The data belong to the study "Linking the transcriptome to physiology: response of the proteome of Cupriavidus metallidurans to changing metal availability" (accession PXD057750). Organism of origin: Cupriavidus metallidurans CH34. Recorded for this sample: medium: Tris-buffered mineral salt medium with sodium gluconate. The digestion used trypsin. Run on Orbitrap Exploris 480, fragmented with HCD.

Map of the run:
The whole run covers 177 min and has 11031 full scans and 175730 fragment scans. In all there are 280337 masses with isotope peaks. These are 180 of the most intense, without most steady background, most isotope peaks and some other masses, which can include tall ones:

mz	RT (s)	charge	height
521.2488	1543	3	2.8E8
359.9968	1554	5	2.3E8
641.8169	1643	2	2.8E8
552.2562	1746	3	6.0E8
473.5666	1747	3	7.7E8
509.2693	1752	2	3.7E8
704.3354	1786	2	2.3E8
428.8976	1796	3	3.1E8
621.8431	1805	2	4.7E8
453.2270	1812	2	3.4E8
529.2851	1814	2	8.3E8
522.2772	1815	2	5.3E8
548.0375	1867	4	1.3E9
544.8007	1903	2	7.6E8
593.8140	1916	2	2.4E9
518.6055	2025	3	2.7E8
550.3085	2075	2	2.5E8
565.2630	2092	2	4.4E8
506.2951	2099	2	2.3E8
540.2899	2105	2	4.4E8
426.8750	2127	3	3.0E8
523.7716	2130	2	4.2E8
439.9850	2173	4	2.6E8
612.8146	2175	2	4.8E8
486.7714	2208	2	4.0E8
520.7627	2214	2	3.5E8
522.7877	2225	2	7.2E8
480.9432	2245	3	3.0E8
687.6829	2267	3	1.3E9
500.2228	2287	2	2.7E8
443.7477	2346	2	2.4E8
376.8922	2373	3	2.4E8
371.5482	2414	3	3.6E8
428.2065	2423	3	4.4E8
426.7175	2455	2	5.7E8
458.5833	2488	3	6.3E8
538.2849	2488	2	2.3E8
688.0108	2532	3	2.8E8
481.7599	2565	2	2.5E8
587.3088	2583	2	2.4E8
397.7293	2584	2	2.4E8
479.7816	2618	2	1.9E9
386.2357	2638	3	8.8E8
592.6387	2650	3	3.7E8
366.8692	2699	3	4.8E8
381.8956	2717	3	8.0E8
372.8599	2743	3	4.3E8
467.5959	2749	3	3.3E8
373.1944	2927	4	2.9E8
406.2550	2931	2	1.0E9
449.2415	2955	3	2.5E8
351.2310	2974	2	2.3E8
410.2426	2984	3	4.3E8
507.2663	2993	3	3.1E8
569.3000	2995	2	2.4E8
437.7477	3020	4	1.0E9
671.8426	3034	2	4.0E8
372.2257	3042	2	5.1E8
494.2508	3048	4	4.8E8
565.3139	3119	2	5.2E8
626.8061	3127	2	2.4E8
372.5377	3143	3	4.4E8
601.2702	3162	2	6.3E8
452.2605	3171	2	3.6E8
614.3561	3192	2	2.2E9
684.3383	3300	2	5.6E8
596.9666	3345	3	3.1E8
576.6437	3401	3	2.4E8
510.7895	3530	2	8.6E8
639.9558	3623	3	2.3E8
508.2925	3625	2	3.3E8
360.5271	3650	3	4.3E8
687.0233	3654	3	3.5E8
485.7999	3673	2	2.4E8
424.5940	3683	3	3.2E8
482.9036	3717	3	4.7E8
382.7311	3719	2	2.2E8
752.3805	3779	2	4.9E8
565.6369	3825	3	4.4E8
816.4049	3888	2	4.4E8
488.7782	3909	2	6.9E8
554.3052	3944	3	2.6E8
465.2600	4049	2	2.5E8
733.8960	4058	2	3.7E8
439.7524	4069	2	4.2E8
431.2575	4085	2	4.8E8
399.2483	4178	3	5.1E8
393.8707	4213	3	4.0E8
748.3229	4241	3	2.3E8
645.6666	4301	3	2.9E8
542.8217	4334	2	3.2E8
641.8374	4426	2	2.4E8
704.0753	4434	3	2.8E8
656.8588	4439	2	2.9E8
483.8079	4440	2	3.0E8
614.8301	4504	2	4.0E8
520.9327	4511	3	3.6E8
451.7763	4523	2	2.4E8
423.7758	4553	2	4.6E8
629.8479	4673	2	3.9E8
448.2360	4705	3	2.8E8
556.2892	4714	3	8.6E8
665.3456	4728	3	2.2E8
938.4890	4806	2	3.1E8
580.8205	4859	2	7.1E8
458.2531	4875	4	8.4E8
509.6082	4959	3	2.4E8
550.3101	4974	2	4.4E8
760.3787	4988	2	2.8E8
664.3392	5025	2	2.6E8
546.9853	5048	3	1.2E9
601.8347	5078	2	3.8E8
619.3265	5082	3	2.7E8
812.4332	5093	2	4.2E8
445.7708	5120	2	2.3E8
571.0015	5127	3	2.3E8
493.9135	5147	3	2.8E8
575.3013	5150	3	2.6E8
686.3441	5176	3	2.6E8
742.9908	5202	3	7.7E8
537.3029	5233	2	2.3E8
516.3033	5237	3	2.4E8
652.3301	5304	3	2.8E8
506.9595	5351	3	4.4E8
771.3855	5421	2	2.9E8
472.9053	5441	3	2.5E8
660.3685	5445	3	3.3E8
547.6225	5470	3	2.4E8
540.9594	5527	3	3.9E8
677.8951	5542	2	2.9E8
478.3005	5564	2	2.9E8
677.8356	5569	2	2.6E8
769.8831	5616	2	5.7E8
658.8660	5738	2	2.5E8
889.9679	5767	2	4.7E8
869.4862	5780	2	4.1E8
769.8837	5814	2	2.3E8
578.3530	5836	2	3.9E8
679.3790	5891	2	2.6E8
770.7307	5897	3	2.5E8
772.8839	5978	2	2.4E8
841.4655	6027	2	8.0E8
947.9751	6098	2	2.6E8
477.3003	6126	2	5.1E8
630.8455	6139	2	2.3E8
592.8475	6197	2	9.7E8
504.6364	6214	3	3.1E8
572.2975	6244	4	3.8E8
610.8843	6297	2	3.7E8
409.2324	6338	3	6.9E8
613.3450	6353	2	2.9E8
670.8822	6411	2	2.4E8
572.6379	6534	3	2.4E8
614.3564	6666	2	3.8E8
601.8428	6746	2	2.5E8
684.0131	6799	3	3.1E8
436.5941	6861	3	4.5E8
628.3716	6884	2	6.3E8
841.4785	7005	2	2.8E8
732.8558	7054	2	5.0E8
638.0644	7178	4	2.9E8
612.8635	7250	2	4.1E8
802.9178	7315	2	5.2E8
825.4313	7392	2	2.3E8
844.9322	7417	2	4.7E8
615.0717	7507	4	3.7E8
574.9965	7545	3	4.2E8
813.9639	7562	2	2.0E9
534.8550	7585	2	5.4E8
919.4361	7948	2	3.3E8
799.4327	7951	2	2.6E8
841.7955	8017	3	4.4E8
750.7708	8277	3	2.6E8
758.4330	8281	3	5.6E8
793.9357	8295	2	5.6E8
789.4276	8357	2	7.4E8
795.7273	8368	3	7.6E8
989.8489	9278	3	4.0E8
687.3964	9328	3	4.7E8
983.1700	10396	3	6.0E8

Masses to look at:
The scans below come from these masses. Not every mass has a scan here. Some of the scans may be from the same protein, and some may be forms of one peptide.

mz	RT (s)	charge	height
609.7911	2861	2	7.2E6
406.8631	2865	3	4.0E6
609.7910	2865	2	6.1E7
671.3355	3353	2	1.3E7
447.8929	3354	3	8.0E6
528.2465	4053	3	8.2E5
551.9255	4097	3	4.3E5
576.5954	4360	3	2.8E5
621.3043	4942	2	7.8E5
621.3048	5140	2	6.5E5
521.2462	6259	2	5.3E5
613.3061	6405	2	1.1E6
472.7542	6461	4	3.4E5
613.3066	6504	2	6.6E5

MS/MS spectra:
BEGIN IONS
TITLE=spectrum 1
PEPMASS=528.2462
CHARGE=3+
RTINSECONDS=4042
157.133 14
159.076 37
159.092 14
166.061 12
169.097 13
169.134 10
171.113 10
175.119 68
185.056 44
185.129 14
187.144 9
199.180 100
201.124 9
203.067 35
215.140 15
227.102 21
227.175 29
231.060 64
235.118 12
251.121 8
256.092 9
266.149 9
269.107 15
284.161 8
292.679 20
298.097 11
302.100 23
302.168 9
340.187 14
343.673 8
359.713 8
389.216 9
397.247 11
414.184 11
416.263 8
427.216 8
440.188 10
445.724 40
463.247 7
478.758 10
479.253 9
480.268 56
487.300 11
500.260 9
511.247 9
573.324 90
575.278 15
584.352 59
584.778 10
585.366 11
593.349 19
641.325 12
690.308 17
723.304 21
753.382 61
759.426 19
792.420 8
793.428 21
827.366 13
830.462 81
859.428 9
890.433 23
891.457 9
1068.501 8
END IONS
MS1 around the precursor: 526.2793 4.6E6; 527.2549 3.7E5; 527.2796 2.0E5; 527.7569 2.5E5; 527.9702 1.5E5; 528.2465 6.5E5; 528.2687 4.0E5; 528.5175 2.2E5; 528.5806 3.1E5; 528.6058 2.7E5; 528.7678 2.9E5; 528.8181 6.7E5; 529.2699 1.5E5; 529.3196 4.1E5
First choice: DDALFMHC(+57.02)LPAHR [high]
Source protein: Ornithine carbamoyltransferase (argF, Q1LJA1)
Peak identities: 175.119 -> y1, 203.067 -> a2, 231.060 -> b2, 302.100 -> b3, 445.724 -> y7^2+, 463.247 -> y4-NH3, 480.268 -> y4, 511.247 -> y8^2+, 584.778 -> y9^2+, 593.349 -> y5, 641.325 -> y10^2+, 753.382 -> y6, 890.433 -> y7

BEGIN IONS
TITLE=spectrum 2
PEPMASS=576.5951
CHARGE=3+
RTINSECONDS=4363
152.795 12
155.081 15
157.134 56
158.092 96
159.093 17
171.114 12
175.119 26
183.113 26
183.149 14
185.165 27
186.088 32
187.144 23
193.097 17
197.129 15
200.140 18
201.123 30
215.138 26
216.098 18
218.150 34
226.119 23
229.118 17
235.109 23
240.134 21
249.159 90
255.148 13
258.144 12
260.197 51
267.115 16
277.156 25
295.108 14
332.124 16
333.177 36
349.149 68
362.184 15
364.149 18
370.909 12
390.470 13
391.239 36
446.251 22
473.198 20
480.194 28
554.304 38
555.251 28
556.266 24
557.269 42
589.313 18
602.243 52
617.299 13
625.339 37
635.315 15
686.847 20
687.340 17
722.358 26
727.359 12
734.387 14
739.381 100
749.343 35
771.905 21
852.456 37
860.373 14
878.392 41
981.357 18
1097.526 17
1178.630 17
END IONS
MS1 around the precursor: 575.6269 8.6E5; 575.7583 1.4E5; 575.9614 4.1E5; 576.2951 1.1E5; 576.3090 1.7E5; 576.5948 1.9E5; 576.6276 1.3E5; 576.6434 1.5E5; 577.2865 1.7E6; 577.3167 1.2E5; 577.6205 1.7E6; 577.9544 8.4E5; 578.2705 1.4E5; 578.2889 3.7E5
First choice: no confident match
Seems to contain ions of: YIKDDNELNAYMLK [z=3] - 260.197 -> y2, 277.156 -> b2, 391.239 -> y3, 554.304 -> y4, 625.339 -> y5, 739.381 -> y6, 749.343 -> b6, 878.392 -> b7

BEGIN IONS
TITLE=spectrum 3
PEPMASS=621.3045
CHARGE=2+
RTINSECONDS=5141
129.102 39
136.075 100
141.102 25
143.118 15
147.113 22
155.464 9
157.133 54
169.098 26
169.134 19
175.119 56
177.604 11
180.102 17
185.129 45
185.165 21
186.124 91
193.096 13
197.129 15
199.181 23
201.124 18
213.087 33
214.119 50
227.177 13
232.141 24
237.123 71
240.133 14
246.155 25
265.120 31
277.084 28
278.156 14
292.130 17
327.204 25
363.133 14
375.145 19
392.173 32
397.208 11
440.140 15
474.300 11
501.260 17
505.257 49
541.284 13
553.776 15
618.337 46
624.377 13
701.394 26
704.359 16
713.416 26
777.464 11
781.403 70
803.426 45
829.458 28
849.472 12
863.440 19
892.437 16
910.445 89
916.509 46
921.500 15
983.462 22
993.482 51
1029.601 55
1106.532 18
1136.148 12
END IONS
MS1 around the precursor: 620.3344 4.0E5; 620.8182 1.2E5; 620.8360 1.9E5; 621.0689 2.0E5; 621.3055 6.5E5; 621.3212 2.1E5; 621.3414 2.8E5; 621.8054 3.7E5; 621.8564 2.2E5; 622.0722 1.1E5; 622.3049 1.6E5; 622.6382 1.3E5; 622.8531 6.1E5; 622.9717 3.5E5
First choice: ALM(+15.99)EYLLC(+57.02)GR [high]
Source protein: Ornithine carbamoyltransferase (argF, Q1LJA1)
Peak identities: 136.075 -> imm(Y), 157.133 -> a2, 175.119 -> y1, 185.129 -> b2, 232.141 -> y2, 375.145 -> y3-NH3, 392.173 -> y3, 397.208 -> b4-CH4SO, 505.257 -> y4, 618.337 -> y5, 781.403 -> y6, 892.437 -> y7-H2O, 910.445 -> y7, 993.482 -> y8-CH4SO
Probably co-isolated: NVLIVDDSIVR [z=2] - 214.119 -> b2, 327.204 -> b3, 474.300 -> y4, 704.359 -> y6, 803.426 -> y7, 916.509 -> y8, 1029.601 -> y9

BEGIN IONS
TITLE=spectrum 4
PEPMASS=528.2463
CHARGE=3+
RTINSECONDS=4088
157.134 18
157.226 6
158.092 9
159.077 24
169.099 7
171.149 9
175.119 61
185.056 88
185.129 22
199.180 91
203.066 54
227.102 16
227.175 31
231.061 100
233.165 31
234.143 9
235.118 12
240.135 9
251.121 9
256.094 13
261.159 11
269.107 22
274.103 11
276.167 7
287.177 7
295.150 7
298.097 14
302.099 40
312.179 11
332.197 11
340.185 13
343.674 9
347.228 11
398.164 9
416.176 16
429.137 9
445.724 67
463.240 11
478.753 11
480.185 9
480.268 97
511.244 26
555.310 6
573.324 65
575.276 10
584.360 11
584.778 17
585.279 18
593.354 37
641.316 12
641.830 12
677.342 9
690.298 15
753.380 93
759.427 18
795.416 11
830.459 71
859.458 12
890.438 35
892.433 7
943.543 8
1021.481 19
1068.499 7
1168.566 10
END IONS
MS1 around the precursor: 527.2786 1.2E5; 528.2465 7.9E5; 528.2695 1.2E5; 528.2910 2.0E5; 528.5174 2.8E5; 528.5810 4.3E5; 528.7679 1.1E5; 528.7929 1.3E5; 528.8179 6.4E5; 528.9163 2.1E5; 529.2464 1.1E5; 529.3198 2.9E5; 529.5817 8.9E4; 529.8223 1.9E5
The same precursor as scan 1. Recurring here: scan 1's y4, y5, y6, y7, y7^2+, y8^2+, y9^2+ and y10^2+.
First choice: DDALFMHC(+57.02)LPAHR [high]
Source protein: Ornithine carbamoyltransferase (argF, Q1LJA1)
Peak identities: 157.134 -> internal AL-CO, 158.092 -> y1-NH3, 175.119 -> y1, 185.129 -> internal AL, 203.066 -> a2, 231.061 -> b2, 233.165 -> internal LF-CO, 261.159 -> internal LF, 269.107 -> internal MH, 274.103 -> a3, 295.150 -> y2-NH3, 298.097 -> internal HC(+57.02), 302.099 -> b3, 312.179 -> y2, 332.197 -> internal ALF, 416.176 -> internal FMH, 429.137 -> internal MHC(+57.02), 445.724 -> y7^2+, 463.240 -> y4-NH3, 480.268 -> y4, 511.244 -> y8^2+, 584.778 -> y9^2+, 585.279 -> y9^2+ 13C, 593.354 -> y5, 641.316 -> y10^2+, 753.380 -> y6, 890.438 -> y7, 1021.481 -> y8

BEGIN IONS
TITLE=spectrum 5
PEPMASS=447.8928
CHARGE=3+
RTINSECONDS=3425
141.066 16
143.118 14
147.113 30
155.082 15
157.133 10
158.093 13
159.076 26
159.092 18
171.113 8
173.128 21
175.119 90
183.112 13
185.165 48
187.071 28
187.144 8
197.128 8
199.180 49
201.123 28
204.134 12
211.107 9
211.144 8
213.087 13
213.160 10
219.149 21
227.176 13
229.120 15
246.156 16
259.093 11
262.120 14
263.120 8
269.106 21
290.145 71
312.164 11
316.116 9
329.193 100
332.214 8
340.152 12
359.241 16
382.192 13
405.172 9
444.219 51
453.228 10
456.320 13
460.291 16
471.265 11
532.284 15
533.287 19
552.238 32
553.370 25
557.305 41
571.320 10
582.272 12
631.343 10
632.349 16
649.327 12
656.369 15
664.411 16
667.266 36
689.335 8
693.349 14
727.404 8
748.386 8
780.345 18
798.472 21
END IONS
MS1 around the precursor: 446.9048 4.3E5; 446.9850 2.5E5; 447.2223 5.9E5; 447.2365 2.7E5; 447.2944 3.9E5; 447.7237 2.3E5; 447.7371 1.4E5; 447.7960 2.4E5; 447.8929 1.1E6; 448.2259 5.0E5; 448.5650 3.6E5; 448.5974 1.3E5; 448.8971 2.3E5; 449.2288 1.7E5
First choice: GEEVEAAVIDGPR [high]
Source protein: Ornithine carbamoyltransferase (argF, Q1LJA1)
Peak identities: 158.093 -> y1-NH3, 159.076 -> a2, 175.119 -> y1, 187.071 -> b2, 312.164 -> y3-NH3, 316.116 -> b3, 329.193 -> y3, 444.219 -> y4, 557.305 -> y5, 656.369 -> y6, 727.404 -> y7

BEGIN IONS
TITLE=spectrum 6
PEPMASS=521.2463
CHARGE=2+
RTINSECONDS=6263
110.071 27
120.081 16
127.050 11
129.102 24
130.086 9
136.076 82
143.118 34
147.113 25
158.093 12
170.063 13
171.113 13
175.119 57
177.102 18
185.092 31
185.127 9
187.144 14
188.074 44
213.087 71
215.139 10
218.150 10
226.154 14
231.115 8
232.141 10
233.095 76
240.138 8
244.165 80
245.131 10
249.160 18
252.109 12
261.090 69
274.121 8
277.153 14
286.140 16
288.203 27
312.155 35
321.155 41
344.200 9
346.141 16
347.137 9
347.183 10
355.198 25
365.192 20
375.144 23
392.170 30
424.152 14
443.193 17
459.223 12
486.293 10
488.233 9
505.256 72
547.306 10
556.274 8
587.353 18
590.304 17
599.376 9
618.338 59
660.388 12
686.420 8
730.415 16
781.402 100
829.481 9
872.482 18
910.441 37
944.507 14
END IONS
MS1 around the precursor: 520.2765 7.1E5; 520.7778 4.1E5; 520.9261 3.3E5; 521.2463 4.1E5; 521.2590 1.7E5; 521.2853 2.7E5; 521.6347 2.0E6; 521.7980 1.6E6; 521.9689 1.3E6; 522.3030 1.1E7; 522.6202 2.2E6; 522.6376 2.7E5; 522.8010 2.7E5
Relative to scan 3, this peptide measures about 200.12 Da lighter. Shared peaks include that scan's y1, y2, y3, y4, y5, y6 and y7.
First choice: MEYLLC(+57.02)GR [high]
Source protein: Ornithine carbamoyltransferase (argF, Q1LJA1)
Peak identities: 136.076 -> imm(Y), 158.093 -> y1-NH3, 175.119 -> y1, 232.141 -> y2, 233.095 -> a2, 249.160 -> internal YL-CO, 261.090 -> b2, 274.121 -> internal LC(+57.02), 277.153 -> internal YL, 375.144 -> y3-NH3, 392.170 -> y3, 424.152 -> b3, 488.233 -> y4-NH3, 505.256 -> y4, 618.338 -> y5, 781.402 -> y6, 910.441 -> y7

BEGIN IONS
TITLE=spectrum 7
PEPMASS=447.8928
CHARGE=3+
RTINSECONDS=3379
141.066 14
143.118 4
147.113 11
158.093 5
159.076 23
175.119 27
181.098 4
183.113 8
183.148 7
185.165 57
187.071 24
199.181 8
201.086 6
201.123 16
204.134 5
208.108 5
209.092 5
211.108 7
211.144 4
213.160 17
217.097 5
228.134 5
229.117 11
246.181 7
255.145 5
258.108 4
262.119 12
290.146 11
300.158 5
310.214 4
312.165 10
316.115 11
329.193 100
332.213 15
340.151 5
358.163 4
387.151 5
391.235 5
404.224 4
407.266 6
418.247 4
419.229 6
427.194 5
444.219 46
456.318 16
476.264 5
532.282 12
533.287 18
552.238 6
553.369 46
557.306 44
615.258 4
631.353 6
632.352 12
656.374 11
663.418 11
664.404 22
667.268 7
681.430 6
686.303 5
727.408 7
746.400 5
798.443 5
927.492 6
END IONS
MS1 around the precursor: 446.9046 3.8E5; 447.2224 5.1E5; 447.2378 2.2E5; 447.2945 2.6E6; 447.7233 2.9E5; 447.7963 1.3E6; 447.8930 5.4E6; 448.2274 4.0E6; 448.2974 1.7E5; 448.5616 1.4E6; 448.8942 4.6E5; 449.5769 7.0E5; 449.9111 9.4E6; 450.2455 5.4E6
Same precursor as scan 5. The peaks in common include that scan's b2, b3, y1, y3, y4, y5, y6 and y7.
First choice: GEEVEAAVIDGPR [high]
Source protein: Ornithine carbamoyltransferase (argF, Q1LJA1)
Peak identities: 158.093 -> y1-NH3, 159.076 -> a2, 175.119 -> y1, 185.165 -> internal VI-CO, 187.071 -> b2, 201.086 -> internal EA, 201.123 -> internal EV-CO, 211.108 -> internal EV-H2O, 213.160 -> internal VI, 229.117 -> internal EV, 255.145 -> y2-NH3, 300.158 -> internal VEA, 312.165 -> y3-NH3, 316.115 -> b3, 329.193 -> y3, 340.151 -> internal EEV-H2O, 358.163 -> internal EEV, 427.194 -> y4-NH3, 444.219 -> y4, 557.306 -> y5, 615.258 -> b6, 656.374 -> y6, 686.303 -> b7, 727.408 -> y7, 798.443 -> y8, 927.492 -> y9

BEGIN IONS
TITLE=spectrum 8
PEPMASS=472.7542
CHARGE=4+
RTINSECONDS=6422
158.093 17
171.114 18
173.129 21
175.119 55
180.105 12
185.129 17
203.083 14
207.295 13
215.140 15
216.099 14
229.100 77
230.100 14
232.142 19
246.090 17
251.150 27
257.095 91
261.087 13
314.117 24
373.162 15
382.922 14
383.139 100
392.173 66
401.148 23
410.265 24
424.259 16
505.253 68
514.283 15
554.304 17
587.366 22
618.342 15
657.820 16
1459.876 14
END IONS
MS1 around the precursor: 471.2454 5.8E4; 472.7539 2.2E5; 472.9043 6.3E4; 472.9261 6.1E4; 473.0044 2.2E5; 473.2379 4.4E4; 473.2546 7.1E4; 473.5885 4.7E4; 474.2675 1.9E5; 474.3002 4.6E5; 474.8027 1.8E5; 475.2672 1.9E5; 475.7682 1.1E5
Relative to scan 6, the neutral mass is about 846.51 Da heavier. The peaks in common include scan 6's y1, y2, y3, y4 and y5.
First choice: LHVQK(+57.02)ALMEYLLC(+57.02)GR [medium]; alternatively (+57.02)-LHVQKALMEYLLC(+57.02)GR [very low]
Localization is not certain.
Source protein: Ornithine carbamoyltransferase (argF, Q1LJA1), if the peptide is right
Peak identities for the leading candidate: 158.093 -> y1-NH3, 175.119 -> y1, 232.142 -> y2, 251.150 -> b2, 392.173 -> y3, 424.259 -> b7^2+, 505.253 -> y4, 554.304 -> b9^2+, 618.342 -> y5

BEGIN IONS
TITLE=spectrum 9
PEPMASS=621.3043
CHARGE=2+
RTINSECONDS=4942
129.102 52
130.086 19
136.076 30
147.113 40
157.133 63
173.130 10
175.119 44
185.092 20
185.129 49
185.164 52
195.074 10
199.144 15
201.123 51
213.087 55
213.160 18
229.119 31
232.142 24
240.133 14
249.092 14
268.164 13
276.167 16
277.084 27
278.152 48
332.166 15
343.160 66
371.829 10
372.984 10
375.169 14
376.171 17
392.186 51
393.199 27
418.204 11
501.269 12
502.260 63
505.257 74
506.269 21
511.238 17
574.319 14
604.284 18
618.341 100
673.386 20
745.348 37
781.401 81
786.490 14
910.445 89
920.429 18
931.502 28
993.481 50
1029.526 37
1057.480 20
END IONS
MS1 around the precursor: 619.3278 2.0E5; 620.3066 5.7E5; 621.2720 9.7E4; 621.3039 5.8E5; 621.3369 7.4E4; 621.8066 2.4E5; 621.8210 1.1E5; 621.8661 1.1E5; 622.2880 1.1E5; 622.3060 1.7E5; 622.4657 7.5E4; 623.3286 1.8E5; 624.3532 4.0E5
The same precursor as scan 3, but 3 min earlier. The peaks in common include scan 3's b2, y1, y2, y4, y5, y6 and y7.
First choice: ALM(+15.99)EYLLC(+57.02)GR [high]
Source protein: Ornithine carbamoyltransferase (argF, Q1LJA1)
Peak identities: 136.076 -> imm(Y), 157.133 -> a2, 175.119 -> y1, 185.129 -> b2, 232.142 -> y2, 268.164 -> b3-CH4SO, 332.166 -> b3, 505.257 -> y4, 618.341 -> y5, 781.401 -> y6, 910.445 -> y7, 993.481 -> y8-CH4SO, 1057.480 -> y8

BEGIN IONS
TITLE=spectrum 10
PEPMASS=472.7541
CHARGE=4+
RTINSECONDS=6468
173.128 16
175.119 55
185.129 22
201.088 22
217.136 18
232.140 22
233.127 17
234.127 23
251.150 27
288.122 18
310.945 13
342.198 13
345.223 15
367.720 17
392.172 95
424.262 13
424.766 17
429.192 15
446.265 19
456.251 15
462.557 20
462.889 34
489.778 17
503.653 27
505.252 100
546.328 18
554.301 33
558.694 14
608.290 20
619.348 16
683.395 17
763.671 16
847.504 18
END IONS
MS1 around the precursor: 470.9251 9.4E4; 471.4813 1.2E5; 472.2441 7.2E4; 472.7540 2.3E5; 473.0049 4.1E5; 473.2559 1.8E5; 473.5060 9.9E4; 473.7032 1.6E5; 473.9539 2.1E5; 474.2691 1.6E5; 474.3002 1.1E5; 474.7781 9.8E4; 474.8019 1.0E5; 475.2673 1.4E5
Compared with scan 6, the neutral mass is about 846.51 Da heavier. The peaks in common include scan 6's y1, y2, y3 and y4.
First choice: LHVQK(+57.02)ALMEYLLC(+57.02)GR [medium]
Source protein: Ornithine carbamoyltransferase (argF, Q1LJA1), if the peptide is right
Peak identities: 175.119 -> y1, 185.129 -> internal AL, 232.140 -> y2, 251.150 -> b2, 367.720 -> b6^2+, 392.172 -> y3, 424.262 -> b7^2+, 489.778 -> b8^2+, 505.252 -> y4, 554.301 -> b9^2+, 847.504 -> b7

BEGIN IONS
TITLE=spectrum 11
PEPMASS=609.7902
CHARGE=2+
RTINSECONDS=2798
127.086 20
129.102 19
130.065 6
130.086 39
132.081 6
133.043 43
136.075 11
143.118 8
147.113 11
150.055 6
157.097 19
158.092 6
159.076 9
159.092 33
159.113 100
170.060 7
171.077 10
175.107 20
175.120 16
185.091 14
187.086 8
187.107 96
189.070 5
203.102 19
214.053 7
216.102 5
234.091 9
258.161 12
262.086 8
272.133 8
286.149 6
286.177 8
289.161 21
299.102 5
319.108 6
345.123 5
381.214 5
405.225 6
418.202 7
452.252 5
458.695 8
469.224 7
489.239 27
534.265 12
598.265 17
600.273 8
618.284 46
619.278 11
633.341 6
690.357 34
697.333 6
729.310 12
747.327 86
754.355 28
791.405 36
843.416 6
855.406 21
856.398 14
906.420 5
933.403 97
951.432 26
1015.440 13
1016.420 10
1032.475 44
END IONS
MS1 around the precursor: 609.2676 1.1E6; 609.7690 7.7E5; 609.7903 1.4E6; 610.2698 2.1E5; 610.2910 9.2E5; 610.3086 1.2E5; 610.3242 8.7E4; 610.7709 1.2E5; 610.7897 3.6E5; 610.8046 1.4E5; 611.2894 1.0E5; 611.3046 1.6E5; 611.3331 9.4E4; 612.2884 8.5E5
First choice: SVVWEEAENR [high]
Source protein: Ornithine carbamoyltransferase (argF, Q1LJA1)
Peak identities: 158.092 -> y1-NH3, 159.092 -> imm(W), 159.113 -> a2, 175.120 -> y1, 187.107 -> b2, 272.133 -> y2-NH3, 286.177 -> b3, 289.161 -> y2, 418.202 -> y3, 458.695 -> y7-NH3^2+, 489.239 -> y4, 600.273 -> y5-H2O, 618.284 -> y5, 729.310 -> y6-H2O, 747.327 -> y6, 933.403 -> y7, 1015.440 -> y8-NH3, 1032.475 -> y8
Probably co-isolated: TTC(+57.02)TGVEM(+15.99)FR [z=2] - 203.102 -> b2, 469.224 -> y3, 598.265 -> y4, 697.333 -> y5, 754.355 -> y6, 855.406 -> y7

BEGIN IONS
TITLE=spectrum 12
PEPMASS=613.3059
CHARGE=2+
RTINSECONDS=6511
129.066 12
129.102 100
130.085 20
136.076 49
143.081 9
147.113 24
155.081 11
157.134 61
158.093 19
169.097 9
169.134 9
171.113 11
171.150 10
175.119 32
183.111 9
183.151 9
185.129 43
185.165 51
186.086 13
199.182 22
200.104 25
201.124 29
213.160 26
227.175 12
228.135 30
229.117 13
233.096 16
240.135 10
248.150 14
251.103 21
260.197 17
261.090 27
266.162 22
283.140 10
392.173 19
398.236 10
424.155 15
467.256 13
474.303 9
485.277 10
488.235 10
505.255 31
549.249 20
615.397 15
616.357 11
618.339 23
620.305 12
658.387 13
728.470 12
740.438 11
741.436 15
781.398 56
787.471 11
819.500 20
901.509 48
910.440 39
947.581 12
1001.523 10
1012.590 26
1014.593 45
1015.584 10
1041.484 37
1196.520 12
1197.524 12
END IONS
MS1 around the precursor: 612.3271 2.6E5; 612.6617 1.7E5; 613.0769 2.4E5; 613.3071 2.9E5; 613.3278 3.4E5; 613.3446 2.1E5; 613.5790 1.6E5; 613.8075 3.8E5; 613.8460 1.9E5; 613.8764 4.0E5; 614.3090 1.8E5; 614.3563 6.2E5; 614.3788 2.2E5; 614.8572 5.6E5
Against scan 9, this peptide measures about 16.00 Da lighter. Recurring here: scan 9's b2, y1, y4, y5, y6 and y7. Moved by the same mass: scan 9's y8 to 1041.484.
First choice: ALMEYLLC(+57.02)GR [high]
Source protein: Ornithine carbamoyltransferase (argF, Q1LJA1)
Peak identities: 136.076 -> imm(Y), 157.134 -> a2, 158.093 -> y1-NH3, 175.119 -> y1, 185.129 -> b2, 392.173 -> y3, 424.155 -> internal MEY, 488.235 -> y4-NH3, 505.255 -> y4, 618.339 -> y5, 781.398 -> y6, 910.440 -> y7, 1041.484 -> y8

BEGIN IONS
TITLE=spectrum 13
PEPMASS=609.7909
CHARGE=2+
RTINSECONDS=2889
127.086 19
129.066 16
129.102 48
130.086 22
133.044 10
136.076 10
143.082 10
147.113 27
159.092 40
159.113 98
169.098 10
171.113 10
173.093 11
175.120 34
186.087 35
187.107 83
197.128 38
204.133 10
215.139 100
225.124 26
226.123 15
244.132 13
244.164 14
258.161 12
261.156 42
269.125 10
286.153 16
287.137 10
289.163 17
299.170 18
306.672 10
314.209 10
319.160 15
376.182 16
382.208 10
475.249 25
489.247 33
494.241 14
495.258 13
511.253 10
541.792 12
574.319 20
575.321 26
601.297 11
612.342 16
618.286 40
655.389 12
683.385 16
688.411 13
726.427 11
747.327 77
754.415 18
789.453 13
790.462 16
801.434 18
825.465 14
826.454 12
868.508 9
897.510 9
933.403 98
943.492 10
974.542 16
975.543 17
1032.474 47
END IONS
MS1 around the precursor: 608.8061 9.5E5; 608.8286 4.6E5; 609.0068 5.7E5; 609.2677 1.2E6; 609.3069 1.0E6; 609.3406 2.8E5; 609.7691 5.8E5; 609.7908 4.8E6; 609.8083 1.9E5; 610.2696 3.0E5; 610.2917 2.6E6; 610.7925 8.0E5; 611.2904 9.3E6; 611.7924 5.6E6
The same precursor as scan 11, but 2 min later. Recurring here: that scan's b2, y1, y2, y4, y5, y6, y7 and y8.
First choice: SVVWEEAENR [high]
Source protein: Ornithine carbamoyltransferase (argF, Q1LJA1)
Peak identities: 159.092 -> imm(W), 159.113 -> a2, 169.098 -> b2-H2O, 175.120 -> y1, 187.107 -> b2, 289.163 -> y2, 489.247 -> y4, 601.297 -> b5, 618.286 -> y5, 747.327 -> y6, 933.403 -> y7, 1032.474 -> y8

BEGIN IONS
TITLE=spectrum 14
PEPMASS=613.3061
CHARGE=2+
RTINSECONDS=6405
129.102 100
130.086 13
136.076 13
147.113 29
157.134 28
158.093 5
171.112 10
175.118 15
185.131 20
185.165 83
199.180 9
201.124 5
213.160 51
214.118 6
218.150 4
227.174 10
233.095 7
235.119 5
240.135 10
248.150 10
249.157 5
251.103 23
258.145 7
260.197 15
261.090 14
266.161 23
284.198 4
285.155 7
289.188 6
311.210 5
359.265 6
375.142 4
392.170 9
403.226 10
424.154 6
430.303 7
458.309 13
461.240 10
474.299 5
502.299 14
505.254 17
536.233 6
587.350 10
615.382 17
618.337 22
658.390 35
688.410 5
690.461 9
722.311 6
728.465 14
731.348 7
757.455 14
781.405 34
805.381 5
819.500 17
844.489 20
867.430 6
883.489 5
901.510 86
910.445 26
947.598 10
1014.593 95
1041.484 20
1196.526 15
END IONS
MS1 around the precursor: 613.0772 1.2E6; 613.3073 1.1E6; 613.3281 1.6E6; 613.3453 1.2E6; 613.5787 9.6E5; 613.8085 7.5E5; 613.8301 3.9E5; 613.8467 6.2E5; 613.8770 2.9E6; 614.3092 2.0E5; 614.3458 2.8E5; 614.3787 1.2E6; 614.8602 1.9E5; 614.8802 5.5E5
The same precursor as scan 12, but 2 min earlier. The peaks in common include that scan's b2, y1, y3, y4, y5, y6, y7 and y8.
First choice: ALMEYLLC(+57.02)GR [high]
Source protein: Ornithine carbamoyltransferase (argF, Q1LJA1)
Peak identities: 136.076 -> imm(Y), 157.134 -> a2, 158.093 -> y1-NH3, 175.118 -> y1, 185.131 -> b2, 375.142 -> y3-NH3, 392.170 -> y3, 505.254 -> y4, 618.337 -> y5, 781.405 -> y6, 910.445 -> y7, 1041.484 -> y8
Probably co-isolated: LVLGSVAEAVIR [z=2] - 213.160 -> b2, 458.309 -> y4, 587.350 -> y5, 658.390 -> y6, 757.455 -> y7, 844.489 -> y8, 901.510 -> y9, 1014.593 -> y10

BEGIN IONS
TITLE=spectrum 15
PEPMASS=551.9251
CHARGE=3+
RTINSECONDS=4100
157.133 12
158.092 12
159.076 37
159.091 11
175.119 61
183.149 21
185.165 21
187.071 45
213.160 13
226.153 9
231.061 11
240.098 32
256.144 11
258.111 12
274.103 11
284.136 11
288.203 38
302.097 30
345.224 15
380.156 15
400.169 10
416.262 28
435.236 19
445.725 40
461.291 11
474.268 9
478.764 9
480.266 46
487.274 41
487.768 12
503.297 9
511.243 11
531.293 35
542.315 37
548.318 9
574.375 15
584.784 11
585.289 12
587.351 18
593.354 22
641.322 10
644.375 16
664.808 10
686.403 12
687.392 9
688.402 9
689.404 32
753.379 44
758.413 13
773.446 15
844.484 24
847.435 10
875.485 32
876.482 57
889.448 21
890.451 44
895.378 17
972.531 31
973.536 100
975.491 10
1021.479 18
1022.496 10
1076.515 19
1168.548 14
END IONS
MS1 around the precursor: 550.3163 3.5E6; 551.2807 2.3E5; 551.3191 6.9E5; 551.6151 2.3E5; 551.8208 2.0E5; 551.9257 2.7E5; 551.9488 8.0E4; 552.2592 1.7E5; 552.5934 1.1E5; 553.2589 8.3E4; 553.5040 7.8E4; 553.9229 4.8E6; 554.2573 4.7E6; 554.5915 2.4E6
Against scan 4, this peptide measures about 71.04 Da heavier. Shared peaks include scan 4's y5, y6, y7, y7^2+, y8, y8^2+, y9^2+ and y10^2+. Shifted by that mass: scan 4's b2 to 302.097 (b3 here).
First choice: ADDALFMHC(+57.02)LPAHR [high]
Source protein: Ornithine carbamoyltransferase (argF, Q1LJA1)
Peak identities: 158.092 -> y1-NH3, 159.076 -> a2, 175.119 -> y1, 187.071 -> b2, 274.103 -> a3, 302.097 -> b3, 445.725 -> y7^2+, 480.266 -> y4, 511.243 -> y8^2+, 584.784 -> y9^2+, 585.289 -> y9^2+ 13C, 593.354 -> y5, 641.322 -> y10^2+, 753.379 -> y6, 890.451 -> y7, 1021.479 -> y8, 1168.548 -> y9

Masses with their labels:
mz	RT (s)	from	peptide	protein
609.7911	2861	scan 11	SVVWEEAENR	argF
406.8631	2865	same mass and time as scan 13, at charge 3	SVVWEEAENR	argF
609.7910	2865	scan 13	SVVWEEAENR	argF
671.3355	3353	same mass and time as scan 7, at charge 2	GEEVEAAVIDGPR	argF
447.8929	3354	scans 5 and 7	GEEVEAAVIDGPR	argF
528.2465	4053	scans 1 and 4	DDALFMHC(+57.02)LPAHR	argF
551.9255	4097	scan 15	ADDALFMHC(+57.02)LPAHR	argF
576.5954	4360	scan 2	unassigned	-
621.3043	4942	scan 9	ALM(+15.99)EYLLC(+57.02)GR	argF
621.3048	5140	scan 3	ALM(+15.99)EYLLC(+57.02)GR	argF
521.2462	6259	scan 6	MEYLLC(+57.02)GR	argF
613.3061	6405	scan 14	ALMEYLLC(+57.02)GR	argF
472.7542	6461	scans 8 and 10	LHVQK(+57.02)ALMEYLLC(+57.02)GR (uncertain)	argF, if the peptide is right
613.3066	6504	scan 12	ALMEYLLC(+57.02)GR	argF

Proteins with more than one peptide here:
- Scans 1, 3, 4, 5, 6, 7, 9, 11, 12, 13, 14 and 15: 6 peptides of Ornithine carbamoyltransferase (argF, Q1LJA1). These scans cover residues 255-291 and 297-306 of its 307 residues. Scans 8 and 10 may belong here too.